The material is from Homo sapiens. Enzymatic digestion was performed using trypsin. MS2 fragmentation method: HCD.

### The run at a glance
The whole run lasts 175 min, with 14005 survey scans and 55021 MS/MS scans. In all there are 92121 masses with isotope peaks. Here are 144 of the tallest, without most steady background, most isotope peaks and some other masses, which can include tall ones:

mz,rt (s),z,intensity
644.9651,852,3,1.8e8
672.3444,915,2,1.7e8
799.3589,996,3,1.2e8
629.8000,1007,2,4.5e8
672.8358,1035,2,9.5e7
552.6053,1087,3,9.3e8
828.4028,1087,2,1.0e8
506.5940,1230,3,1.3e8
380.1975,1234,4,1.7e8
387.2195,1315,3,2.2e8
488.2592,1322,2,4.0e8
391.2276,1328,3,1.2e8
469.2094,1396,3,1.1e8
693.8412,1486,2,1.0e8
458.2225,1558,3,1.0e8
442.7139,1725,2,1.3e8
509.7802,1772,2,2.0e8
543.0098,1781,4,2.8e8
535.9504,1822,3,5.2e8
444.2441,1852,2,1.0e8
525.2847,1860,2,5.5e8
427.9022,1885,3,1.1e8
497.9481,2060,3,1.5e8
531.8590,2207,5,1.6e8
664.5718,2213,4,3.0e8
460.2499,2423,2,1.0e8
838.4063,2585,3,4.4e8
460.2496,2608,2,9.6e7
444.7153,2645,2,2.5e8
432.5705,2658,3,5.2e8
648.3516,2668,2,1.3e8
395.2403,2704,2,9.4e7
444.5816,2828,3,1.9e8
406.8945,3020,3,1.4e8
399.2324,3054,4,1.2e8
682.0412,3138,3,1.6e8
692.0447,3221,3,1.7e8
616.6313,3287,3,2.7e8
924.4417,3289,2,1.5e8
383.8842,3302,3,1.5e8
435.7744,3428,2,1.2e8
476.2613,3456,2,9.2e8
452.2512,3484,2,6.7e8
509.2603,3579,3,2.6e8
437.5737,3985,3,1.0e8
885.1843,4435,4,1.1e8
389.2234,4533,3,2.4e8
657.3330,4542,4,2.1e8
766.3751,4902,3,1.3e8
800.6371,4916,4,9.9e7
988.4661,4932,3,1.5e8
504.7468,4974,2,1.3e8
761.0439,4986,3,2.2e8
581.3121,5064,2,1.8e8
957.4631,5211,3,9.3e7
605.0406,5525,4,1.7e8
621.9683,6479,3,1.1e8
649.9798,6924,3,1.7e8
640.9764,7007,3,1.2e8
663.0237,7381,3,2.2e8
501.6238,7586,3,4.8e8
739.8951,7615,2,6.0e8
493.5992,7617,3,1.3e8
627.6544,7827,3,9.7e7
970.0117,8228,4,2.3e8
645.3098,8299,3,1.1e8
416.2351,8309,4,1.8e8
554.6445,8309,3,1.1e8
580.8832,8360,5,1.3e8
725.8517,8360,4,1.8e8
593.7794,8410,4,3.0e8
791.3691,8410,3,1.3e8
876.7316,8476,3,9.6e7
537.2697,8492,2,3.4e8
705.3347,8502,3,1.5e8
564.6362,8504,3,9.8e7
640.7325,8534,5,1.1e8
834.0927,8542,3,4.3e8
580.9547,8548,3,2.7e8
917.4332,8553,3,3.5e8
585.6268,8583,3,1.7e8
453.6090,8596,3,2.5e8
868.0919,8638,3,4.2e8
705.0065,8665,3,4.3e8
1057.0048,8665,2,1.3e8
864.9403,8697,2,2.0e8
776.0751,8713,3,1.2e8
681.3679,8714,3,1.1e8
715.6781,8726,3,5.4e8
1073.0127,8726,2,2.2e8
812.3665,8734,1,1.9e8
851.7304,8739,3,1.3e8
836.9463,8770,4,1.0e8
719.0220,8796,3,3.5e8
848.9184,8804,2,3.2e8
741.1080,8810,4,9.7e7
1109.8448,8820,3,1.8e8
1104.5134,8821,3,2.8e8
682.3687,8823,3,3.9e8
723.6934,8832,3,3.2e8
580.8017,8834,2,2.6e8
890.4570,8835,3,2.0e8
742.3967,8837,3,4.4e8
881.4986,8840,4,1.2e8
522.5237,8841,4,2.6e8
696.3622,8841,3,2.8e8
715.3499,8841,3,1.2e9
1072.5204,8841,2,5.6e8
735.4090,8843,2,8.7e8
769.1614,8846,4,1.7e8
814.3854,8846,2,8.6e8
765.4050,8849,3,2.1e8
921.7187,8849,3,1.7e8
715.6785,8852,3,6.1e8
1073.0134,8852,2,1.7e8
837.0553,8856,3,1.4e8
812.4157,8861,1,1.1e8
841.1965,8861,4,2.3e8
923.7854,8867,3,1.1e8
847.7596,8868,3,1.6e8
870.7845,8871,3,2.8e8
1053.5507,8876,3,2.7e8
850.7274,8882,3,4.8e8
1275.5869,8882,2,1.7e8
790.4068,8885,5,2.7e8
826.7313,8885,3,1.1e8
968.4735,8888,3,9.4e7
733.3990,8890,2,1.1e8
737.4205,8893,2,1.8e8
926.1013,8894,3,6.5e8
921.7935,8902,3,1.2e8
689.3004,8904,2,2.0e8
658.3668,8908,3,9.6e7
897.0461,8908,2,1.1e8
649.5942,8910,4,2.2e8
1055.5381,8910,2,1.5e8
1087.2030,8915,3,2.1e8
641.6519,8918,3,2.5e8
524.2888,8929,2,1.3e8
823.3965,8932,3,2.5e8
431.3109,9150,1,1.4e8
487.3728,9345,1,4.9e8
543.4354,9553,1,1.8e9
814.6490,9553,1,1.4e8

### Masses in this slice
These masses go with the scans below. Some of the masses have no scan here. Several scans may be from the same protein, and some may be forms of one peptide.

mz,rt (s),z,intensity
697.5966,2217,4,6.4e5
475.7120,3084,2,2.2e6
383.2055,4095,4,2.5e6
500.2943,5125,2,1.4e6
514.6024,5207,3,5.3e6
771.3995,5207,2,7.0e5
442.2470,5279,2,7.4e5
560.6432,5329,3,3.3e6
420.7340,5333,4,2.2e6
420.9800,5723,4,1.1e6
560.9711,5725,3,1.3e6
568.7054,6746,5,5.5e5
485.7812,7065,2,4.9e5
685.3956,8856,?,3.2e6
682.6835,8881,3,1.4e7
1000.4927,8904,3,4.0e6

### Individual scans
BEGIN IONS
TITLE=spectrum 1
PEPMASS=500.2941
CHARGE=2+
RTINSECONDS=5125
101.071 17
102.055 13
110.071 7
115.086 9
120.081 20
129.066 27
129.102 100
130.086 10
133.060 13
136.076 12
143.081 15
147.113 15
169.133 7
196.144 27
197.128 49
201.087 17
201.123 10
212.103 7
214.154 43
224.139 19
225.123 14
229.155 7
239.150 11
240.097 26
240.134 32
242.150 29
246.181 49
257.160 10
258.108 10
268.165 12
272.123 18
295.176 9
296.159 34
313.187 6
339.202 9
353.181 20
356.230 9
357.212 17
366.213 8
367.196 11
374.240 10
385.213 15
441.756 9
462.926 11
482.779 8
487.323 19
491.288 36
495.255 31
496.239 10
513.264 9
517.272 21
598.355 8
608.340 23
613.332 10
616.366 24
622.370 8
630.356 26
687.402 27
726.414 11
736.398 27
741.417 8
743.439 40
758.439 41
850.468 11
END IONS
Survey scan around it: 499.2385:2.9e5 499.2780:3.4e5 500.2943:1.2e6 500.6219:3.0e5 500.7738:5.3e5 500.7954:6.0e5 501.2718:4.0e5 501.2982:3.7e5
Ions assigned: y_2 at 246.181 | y_3 at 374.240 | y_4 at 487.323 | y_5 at 616.366 | y_6 at 687.402 | y_7 at 758.439 | b_2 at 242.150 | b_3 at 313.187 | b_5 at 513.264 | b_8++ at 441.756 | y_2-NH3 at 229.155 | y_3-H2O at 356.230 | y_3-NH3 at 357.212 | y_5-H2O at 598.355 | y_7-NH3 at 741.417 | b_2-H2O at 224.139 | b_2-NH3 at 225.123 | b_3-H2O at 295.176 | b_3-NH3 at 296.159 | b_4-H2O at 366.213 | b_4-NH3 at 367.196 | b_5-H2O at 495.255 | b_5-NH3 at 496.239 | b_6-H2O at 608.340 | b_7-H2O at 736.398 | a_1 at 101.071 | a_2 at 214.154 | parent-H2O++ at 491.288 | int(AA-CO) at 115.086 | int(AA) at 143.081 | int(AE) at 201.087 | int(QK) at 257.160 | int(AAE) at 272.123 | E immonium at 102.055
Top hit: QLAAELQKV - secure, 99%
Protein: Protein piccolo (PCLO, Q9Y6V0)

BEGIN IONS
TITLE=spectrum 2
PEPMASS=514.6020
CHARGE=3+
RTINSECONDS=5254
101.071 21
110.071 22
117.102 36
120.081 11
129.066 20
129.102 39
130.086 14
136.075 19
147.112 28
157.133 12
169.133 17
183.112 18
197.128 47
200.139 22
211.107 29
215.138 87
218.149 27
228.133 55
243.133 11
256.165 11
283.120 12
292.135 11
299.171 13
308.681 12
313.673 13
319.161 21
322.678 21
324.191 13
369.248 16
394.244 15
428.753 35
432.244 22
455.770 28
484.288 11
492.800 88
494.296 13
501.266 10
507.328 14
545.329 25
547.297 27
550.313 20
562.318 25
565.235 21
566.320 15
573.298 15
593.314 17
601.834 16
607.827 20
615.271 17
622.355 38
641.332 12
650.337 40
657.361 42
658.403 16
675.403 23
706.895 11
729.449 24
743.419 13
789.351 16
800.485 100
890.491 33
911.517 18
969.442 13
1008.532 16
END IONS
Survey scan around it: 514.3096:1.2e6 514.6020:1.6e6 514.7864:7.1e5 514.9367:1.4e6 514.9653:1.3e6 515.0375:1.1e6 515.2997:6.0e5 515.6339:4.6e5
Ions assigned: y_1 at 147.112 | y_2 at 218.149 | y_4 at 494.296 | y_6 at 622.355 | y_10 at 1008.532 | y_11++ at 573.298 | y_13++ at 650.337 | b_2 at 243.133 | y_1-H2O at 129.102 | y_1-NH3 at 130.086 | y_2-H2O at 200.139 | y_13-H2O++ at 641.332 | b_8-H2O at 789.351 | a_2 at 215.138 | int(PGHSGE) at 565.235 | H immonium at 110.071 | Y immonium at 136.075
Top hit: EIPGHSGEIGAYIAK - secure, 99%
Protein: Protein piccolo (PCLO, Q9Y6V0)

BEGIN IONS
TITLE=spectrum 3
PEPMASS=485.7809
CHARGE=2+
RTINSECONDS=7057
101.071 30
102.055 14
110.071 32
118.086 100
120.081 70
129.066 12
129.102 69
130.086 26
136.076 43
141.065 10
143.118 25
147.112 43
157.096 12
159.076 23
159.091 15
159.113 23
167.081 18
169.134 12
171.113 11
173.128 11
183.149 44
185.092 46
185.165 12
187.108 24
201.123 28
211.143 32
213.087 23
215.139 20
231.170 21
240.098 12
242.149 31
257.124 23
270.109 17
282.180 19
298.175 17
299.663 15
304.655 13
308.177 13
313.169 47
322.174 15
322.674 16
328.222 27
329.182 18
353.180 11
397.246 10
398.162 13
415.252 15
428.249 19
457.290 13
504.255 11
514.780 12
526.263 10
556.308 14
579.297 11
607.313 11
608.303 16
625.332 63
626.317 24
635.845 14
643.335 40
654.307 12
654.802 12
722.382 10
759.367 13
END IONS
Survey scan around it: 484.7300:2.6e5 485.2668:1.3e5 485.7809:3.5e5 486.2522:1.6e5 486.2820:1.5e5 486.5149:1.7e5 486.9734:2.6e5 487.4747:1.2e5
Ions assigned: y_1 at 118.086 | y_2 at 231.170 | y_3 at 328.222 | y_4 at 415.252 | b_2 at 187.108 | b_4 at 428.249 | b_5 at 556.308 | b_6 at 643.335 | y_4-H2O at 397.246 | b_3-H2O at 282.180 | b_6-H2O at 625.332 | b_6-NH3 at 626.317 | b_7-H2O at 722.382 | a_2 at 159.113 | int(SPL) at 298.175 | int(SLQ) at 329.182 | Q immonium at 101.071
Top hit: VSLQQSPLV - secure, 99%
Protein: Protein piccolo (PCLO, Q9Y6V0)

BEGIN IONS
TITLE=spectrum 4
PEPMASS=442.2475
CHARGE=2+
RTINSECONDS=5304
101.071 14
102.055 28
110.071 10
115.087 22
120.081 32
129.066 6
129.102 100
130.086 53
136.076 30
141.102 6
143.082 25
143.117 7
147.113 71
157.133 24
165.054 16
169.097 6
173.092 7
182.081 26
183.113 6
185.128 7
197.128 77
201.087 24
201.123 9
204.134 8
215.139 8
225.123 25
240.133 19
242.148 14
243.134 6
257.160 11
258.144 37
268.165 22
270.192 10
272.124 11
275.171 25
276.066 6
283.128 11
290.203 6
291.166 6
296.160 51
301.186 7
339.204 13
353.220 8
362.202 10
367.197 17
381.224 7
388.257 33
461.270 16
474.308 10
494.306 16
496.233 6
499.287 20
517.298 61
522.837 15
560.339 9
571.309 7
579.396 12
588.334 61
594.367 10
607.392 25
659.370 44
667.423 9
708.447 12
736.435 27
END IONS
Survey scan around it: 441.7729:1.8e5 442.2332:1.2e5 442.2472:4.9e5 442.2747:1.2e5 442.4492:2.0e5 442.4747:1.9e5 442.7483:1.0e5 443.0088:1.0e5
Ions assigned: y_1 at 147.113 | y_2 at 275.171 | y_3 at 388.257 | y_4 at 517.298 | y_5 at 588.334 | y_6 at 659.370 | b_2 at 225.123 | b_3 at 296.160 | b_4 at 367.197 | y_1-H2O at 129.102 | y_1-NH3 at 130.086 | y_2-H2O at 257.160 | y_2-NH3 at 258.144 | y_4-H2O at 499.287 | y_5-NH3 at 571.309 | a_2 at 197.128 | a_3 at 268.165 | a_4 at 339.204 | int(AA-CO) at 115.087 | int(AA) at 143.082 | int(LA-CO) at 157.133 | int(AE-CO) at 173.092 | int(LA) at 185.128 | int(AE) at 201.087 | int(EL-CO) at 215.139 | int(LQ) at 242.148 | int(EL) at 243.134 | int(AAE) at 272.124 | Q immonium at 101.071 | E immonium at 102.055
Top hit: [Gln->pyro-Glu]-QLAAELQK - secure, 99%
Protein: Protein piccolo (PCLO, Q9Y6V0)

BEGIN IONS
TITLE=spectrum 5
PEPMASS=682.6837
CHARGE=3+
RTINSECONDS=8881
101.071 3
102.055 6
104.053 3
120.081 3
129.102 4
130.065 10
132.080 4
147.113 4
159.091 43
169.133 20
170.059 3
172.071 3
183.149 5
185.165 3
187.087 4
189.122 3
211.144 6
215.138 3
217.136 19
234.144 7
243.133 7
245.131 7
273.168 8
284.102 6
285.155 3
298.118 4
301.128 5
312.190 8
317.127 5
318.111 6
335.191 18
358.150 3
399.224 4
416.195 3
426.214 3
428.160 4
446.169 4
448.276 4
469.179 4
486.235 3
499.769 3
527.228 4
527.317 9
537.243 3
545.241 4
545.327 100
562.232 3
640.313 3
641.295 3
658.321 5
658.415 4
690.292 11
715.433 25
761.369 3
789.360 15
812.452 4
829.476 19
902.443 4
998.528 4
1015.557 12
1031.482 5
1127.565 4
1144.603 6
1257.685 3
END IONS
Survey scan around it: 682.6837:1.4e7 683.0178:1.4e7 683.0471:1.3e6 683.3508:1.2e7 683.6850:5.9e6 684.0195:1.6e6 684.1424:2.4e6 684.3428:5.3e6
Ions assigned: y_1 at 147.113 | y_2 at 234.144 | y_3 at 335.191 | y_4 at 448.276 | y_5 at 545.327 | y_5++ at 273.168 | y_6 at 658.415 | y_7 at 715.433 | y_8 at 829.476 | y_9 at 1015.557 | y_10 at 1144.603 | y_11 at 1257.685 | b_2 at 245.131 | b_5 at 562.232 | b_6 at 690.292 | b_7 at 789.360 | b_8 at 902.443 | b_9 at 1031.482 | y_1-H2O at 129.102 | y_5-H2O at 527.317 | y_8-NH3 at 812.452 | y_9-NH3 at 998.528 | y_9-NH3++ at 499.769 | y_10-NH3 at 1127.565 | a_2 at 217.136 | a_7 at 761.369 | int(NG) at 172.071 | int(IP-CO) at 183.149 | int(IP) at 211.144 | int(LT) at 215.138 | int(LE) at 243.133 | int(NGI) at 285.155 | int(WN) at 301.128 | int(PLT) at 312.190 | int(GMQ) at 317.127 | int(MEG) at 318.111 | int(WNG) at 358.150 | int(PLTS) at 399.224 | int(GMQV) at 416.195 | int(EGMQ) at 446.169 | Q immonium at 101.071 | E immonium at 102.055 | M immonium at 104.053 | W immonium at 159.091
Top hit: LMEGMQVLEWNGIPLTSK - secure, 99%
Protein: Protein piccolo (PCLO, Q9Y6V0)

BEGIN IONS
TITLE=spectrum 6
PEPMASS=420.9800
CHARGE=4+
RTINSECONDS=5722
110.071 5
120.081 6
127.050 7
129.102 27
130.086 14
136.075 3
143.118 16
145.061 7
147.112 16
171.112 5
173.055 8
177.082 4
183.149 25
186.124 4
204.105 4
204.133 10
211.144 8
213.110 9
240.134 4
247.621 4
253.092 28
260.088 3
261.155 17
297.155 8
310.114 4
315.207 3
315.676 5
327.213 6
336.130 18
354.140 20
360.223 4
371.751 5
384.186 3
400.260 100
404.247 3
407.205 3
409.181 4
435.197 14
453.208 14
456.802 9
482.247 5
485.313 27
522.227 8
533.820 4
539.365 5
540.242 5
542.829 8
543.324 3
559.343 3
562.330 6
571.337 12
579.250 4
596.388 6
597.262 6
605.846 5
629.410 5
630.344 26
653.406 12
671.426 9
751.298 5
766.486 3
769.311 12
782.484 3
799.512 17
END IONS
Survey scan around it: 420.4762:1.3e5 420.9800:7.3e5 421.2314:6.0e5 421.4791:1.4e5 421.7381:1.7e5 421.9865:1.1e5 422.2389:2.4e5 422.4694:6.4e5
Ions assigned: y_1 at 147.112 | y_2 at 204.133 | y_3 at 261.155 | y_4 at 360.223 | y_6 at 629.410 | y_6++ at 315.207 | y_7++ at 371.751 | y_8 at 799.512 | y_8++ at 400.260 | y_9++ at 456.802 | y_10++ at 485.313 | y_11++ at 542.829 | y_12++ at 571.337 | b_2 at 253.092 | b_2++ at 127.050 | b_3 at 354.140 | b_4 at 453.208 | b_5 at 540.242 | b_6 at 597.262 | b_8 at 769.311 | y_1-H2O at 129.102 | y_1-NH3 at 130.086 | y_2-H2O at 186.124 | y_8-NH3 at 782.484 | y_13-H2O++ at 605.846 | b_3-H2O at 336.130 | b_4-H2O at 435.197 | b_5-H2O at 522.227 | b_6-H2O at 579.250 | b_8-H2O at 751.298 | int(GL-CO) at 143.118 | int(SG) at 145.061 | int(GL) at 171.112 | int(GN[Deamidated]) at 173.055 | int(SGN[Deamidated]) at 260.088 | int(GIR) at 327.213 | H immonium at 110.071
Top hit: DHTVSGN[Deamidated]GLGIRIVGGK - secure, 99%
Protein: Protein piccolo (PCLO, Q9Y6V0)

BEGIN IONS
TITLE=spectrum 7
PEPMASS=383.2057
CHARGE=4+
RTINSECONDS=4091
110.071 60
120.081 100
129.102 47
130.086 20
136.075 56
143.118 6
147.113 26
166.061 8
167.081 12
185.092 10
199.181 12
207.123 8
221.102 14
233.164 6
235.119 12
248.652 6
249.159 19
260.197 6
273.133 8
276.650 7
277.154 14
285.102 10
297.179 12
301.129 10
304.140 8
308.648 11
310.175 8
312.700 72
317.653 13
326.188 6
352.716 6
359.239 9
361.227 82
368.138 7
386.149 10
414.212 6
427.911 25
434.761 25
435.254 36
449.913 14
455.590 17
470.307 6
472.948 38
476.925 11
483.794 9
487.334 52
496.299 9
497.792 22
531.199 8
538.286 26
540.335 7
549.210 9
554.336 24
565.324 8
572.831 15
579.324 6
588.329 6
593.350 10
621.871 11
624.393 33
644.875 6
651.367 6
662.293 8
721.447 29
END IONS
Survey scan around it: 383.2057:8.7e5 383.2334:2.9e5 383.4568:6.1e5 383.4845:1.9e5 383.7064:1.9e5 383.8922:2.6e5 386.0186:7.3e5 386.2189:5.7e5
Ions assigned: y_1 at 147.113 | y_2 at 260.197 | y_4 at 487.334 | y_5 at 624.393 | y_5++ at 312.700 | y_6 at 721.447 | y_6++ at 361.227 | y_7++ at 434.761 | y_9++ at 572.831 | y_10+++ at 427.911 | y_11+++ at 476.925 | b_3 at 386.149 | b_4 at 549.210 | b_5 at 662.293 | y_1-H2O at 129.102 | y_1-NH3 at 130.086 | y_4-NH3 at 470.307 | y_6-NH3++ at 352.716 | b_2-CH4SO at 185.092 | b_3-H2O at 368.138 | b_4-H2O at 531.199 | int(PH-CO) at 207.123 | int(PH) at 235.119 | int(YI-CO) at 249.159 | int(HY-CO) at 273.133 | int(YI) at 277.154 | int(M[Oxidation]H) at 285.102 | int(HY) at 301.129 | int(HYI) at 414.212 | H immonium at 110.071 | F immonium at 120.081 | Y immonium at 136.075
Top hit: TM[Oxidation]HYIFPHARIK - secure, 99%
Protein: Protein piccolo (PCLO, Q9Y6V0)

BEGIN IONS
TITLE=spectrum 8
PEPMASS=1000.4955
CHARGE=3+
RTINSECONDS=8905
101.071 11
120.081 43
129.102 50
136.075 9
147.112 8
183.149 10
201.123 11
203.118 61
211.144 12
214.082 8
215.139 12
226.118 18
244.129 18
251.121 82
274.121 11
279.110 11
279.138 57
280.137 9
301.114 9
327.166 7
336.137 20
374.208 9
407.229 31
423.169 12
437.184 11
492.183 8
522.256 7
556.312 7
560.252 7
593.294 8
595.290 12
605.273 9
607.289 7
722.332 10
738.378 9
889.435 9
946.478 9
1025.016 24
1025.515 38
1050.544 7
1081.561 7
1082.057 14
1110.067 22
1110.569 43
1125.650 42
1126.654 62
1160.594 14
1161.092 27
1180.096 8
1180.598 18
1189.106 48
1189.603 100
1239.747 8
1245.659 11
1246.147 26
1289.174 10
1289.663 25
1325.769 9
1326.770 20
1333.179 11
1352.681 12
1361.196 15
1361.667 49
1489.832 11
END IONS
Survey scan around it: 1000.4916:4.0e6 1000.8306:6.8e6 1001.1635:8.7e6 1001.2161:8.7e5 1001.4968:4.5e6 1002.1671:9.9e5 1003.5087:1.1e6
Ions assigned: y_2 at 279.138 | y_3 at 407.229 | y_4 at 522.256 | y_5 at 593.294 | y_6 at 722.332 | y_16++ at 889.435 | y_19++ at 1025.016 | y_20++ at 1081.561 | y_21++ at 1110.067 | y_22++ at 1160.594 | y_23++ at 1189.106 | y_24++ at 1245.659 | y_25++ at 1289.174 | b_3 at 336.137 | b_4 at 423.169 | b_22++ at 1082.057 | b_27++ at 1361.196 | y_23-H2O++ at 1180.096 | y_23-NH3++ at 1180.598 | b_5-H2O at 492.183 | b_6-H2O at 605.273 | b_27-NH3++ at 1352.681 | a_2 at 251.121 | Q immonium at 101.071 | F immonium at 120.081 | Y immonium at 136.075 | y_19++ isotope at 1025.515 | y_21++ isotope at 1110.569 | y_22++ isotope at 1161.092 | y_23++ isotope at 1189.603
Top hit: FMGSSLGTGLGTLGNTIRSALQDEADKPY - secure, 99%
Protein: Protein piccolo (PCLO, Q9Y6V0)

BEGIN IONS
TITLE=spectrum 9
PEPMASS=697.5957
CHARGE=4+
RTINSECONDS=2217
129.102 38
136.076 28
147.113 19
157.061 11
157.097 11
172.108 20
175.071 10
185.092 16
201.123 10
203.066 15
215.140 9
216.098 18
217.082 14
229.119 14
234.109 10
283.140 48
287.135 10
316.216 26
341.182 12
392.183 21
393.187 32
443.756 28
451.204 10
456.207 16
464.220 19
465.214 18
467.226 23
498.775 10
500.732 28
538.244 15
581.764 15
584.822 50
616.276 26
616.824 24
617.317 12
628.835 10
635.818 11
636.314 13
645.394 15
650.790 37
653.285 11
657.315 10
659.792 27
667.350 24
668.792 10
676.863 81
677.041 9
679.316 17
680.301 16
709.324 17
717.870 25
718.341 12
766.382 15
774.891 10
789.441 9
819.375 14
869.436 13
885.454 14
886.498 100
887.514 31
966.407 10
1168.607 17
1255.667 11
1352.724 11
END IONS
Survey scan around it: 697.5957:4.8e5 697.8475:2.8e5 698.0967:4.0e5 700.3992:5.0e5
Ions assigned: y_1 at 147.113 | y_6 at 645.394 | y_8 at 789.441 | y_9 at 886.498 | y_9++ at 443.756 | y_12++ at 584.822 | y_13 at 1255.667 | y_14 at 1352.724 | y_14++ at 676.863 | y_19++ at 885.454 | b_12++ at 538.244 | b_13++ at 581.764 | b_15++ at 668.792 | b_16++ at 718.341 | y_1-H2O at 129.102 | y_10-H2O++ at 498.775 | y_15-NH3++ at 717.870 | b_10-H2O++ at 465.214 | b_11-H2O++ at 500.732 | b_14-H2O++ at 616.276 | b_15-H2O++ at 659.792 | b_16-H2O++ at 709.324 | int(SS-H2O) at 157.061 | int(PS-CO) at 157.097 | int(SS) at 175.071 | int(PS) at 185.092 | int(SAG) at 216.098 | int(PGQ) at 283.140 | int(PSPGQ) at 467.226
Top hit: GSHVHSGPTSAGSSSVPSPGQPGSPSVSKK - probable, 90%
Protein: Protein piccolo (PCLO, Q9Y6V0)

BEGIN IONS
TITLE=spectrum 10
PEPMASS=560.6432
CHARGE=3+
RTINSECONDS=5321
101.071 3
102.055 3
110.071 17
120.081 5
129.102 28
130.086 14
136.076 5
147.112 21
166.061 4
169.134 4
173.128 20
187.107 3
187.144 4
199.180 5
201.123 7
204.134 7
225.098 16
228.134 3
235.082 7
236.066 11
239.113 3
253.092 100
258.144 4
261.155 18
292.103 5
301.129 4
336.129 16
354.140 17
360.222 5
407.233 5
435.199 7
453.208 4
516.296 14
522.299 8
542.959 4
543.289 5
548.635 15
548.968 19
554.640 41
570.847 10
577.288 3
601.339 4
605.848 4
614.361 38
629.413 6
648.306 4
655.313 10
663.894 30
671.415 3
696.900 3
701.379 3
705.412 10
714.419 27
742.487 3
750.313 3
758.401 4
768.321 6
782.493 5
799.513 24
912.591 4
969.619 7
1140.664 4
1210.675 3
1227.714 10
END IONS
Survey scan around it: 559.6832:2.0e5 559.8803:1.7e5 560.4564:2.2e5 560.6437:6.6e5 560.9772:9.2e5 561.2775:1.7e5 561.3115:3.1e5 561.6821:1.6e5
Against scan 6, the neutral mass is about 0.98 Da lighter. Recurring here: scan 6's b_3, b_4, y_1, y_2, y_3, y_4, y_6 and y_8. Shifted by that mass, divided by the ion's charge: that scan's b_8 to 768.321, y_12++ to 570.847.
Ions assigned: y_1 at 147.112 | y_2 at 204.134 | y_3 at 261.155 | y_4 at 360.222 | y_6 at 629.413 | y_7 at 742.487 | y_8 at 799.513 | y_9 at 912.591 | y_10 at 969.619 | y_12++ at 570.847 | y_13 at 1227.714 | y_13++ at 614.361 | y_14++ at 663.894 | y_15++ at 714.419 | y_16+++ at 522.299 | b_2 at 253.092 | b_3 at 354.140 | b_4 at 453.208 | b_8 at 768.321 | y_1-H2O at 129.102 | y_1-NH3 at 130.086 | y_2-NH3 at 187.107 | y_8-NH3 at 782.493 | y_13-NH3++ at 605.848 | y_15-H2O++ at 705.412 | b_2-H2O at 235.082 | b_3-H2O at 336.129 | b_4-H2O at 435.199 | b_8-H2O at 750.313 | b_14-H2O++ at 701.379 | b_16-H2O++ at 758.401 | a_2 at 225.098 | parent-H2O+++ at 554.640 | int(TV-CO) at 173.128 | int(TV) at 201.123 | int(GLG) at 228.134 | int(HT) at 239.113 | H immonium at 110.071
Top hit: DHTVSGNGLGIRIVGGK - secure, 99%
Protein: Protein piccolo (PCLO, Q9Y6V0)

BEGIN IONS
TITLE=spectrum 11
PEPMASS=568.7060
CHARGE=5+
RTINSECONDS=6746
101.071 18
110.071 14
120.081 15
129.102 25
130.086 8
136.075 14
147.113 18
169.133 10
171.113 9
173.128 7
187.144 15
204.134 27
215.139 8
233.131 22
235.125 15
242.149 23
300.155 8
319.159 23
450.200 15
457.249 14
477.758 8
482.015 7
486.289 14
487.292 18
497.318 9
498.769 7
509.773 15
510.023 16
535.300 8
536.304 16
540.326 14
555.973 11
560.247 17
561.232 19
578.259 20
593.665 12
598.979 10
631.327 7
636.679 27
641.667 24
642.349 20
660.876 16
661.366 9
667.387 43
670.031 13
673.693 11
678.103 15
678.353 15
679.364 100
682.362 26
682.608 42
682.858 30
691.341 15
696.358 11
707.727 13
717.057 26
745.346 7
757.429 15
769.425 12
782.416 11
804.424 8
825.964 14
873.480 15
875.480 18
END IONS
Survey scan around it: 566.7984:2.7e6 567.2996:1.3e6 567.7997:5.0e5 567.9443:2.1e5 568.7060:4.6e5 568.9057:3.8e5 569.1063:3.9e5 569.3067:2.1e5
Ions assigned: y_1 at 147.113 | y_2 at 204.134 | y_3 at 319.159 | y_4 at 450.200 | y_5 at 578.259 | y_6 at 691.341 | y_7 at 804.424 | b_13++ at 757.429 | b_14++ at 825.964 | b_15+++ at 593.665 | b_16+++ at 636.679 | b_17+++ at 679.364 | b_18+++ at 717.057 | y_1-H2O at 129.102 | y_1-NH3 at 130.086 | y_5-NH3 at 561.232 | b_9-NH3++ at 536.304 | Q immonium at 101.071 | H immonium at 110.071
Top hit: LPERLVHSRPLSQHQEQIIQMN[Deamidated]GK - probable, 90%
Protein: Protein piccolo (PCLO, Q9Y6V0)

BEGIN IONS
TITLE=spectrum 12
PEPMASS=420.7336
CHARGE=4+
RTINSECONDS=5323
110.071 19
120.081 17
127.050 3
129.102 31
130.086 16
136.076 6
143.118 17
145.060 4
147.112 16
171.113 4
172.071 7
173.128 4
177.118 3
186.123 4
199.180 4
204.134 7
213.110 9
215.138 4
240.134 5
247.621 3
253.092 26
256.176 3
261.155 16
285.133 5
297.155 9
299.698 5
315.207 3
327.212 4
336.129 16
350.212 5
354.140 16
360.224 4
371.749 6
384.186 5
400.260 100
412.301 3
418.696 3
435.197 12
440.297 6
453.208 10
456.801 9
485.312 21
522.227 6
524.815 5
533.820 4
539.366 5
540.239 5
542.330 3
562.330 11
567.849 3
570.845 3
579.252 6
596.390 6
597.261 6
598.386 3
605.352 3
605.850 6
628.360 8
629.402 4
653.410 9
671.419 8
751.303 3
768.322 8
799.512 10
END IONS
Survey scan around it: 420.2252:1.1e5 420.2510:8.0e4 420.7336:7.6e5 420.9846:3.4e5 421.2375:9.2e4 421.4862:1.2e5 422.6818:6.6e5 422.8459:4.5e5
The same neutral mass as scan 10, in a different charge state and at about the same time. The peaks in common include scan 10's b_8, y_1, y_2, y_3, y_4, y_6, y_8 and y_12++.
Ions assigned: y_1 at 147.112 | y_2 at 204.134 | y_3 at 261.155 | y_4 at 360.224 | y_6 at 629.402 | y_6++ at 315.207 | y_7++ at 371.749 | y_8 at 799.512 | y_8++ at 400.260 | y_9++ at 456.801 | y_10++ at 485.312 | y_11++ at 542.330 | y_12++ at 570.845 | b_2 at 253.092 | b_2++ at 127.050 | b_3 at 354.140 | b_4 at 453.208 | b_5 at 540.239 | b_6 at 597.261 | b_8 at 768.322 | y_1-H2O at 129.102 | y_1-NH3 at 130.086 | y_2-H2O at 186.123 | y_11-NH3++ at 533.820 | y_12-NH3++ at 562.330 | y_13-H2O++ at 605.352 | y_13-NH3++ at 605.850 | b_3-H2O at 336.129 | b_4-H2O at 435.197 | b_5-H2O at 522.227 | b_6-H2O at 579.252 | b_8-NH3 at 751.303 | int(GL-CO) at 143.118 | int(SG) at 145.060 | int(GL) at 171.113 | int(GN) at 172.071 | int(GIR) at 327.212 | int(LGIR) at 440.297 | H immonium at 110.071
Top hit: DHTVSGNGLGIRIVGGK - secure, 99%
Protein: Protein piccolo (PCLO, Q9Y6V0)

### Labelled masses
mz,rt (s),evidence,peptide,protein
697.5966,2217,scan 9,GSHVHSGPTSAGSSSVPSPGQPGSPSVSKK,PCLO
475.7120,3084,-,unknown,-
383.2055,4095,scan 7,TM[Oxidation]HYIFPHARIK,PCLO
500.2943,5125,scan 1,QLAAELQKV,PCLO
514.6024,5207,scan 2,EIPGHSGEIGAYIAK,PCLO
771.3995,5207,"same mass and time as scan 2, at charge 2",EIPGHSGEIGAYIAK,PCLO
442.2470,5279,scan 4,[Gln->pyro-Glu]-QLAAELQK,PCLO
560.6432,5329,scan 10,DHTVSGNGLGIRIVGGK,PCLO
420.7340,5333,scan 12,DHTVSGNGLGIRIVGGK,PCLO
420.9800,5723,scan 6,DHTVSGN[Deamidated]GLGIRIVGGK,PCLO
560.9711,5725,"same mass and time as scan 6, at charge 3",DHTVSGN[Deamidated]GLGIRIVGGK,PCLO
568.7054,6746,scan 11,LPERLVHSRPLSQHQEQIIQMN[Deamidated]GK,PCLO
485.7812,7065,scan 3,VSLQQSPLV,PCLO
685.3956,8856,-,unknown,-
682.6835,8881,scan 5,LMEGMQVLEWNGIPLTSK,PCLO
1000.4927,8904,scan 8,FMGSSLGTGLGTLGNTIRSALQDEADKPY,PCLO

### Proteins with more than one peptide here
- Scans 1, 2, 3, 4, 5, 6, 7, 8, 9, 10, 11 and 12: 10 peptides of Protein piccolo (PCLO, Q9Y6V0). These scans cover residues 4255-4283, 4463-4498, 4505-4536, 4549-4566, 4623-4639 and 4647-4676 of its 5142 residues.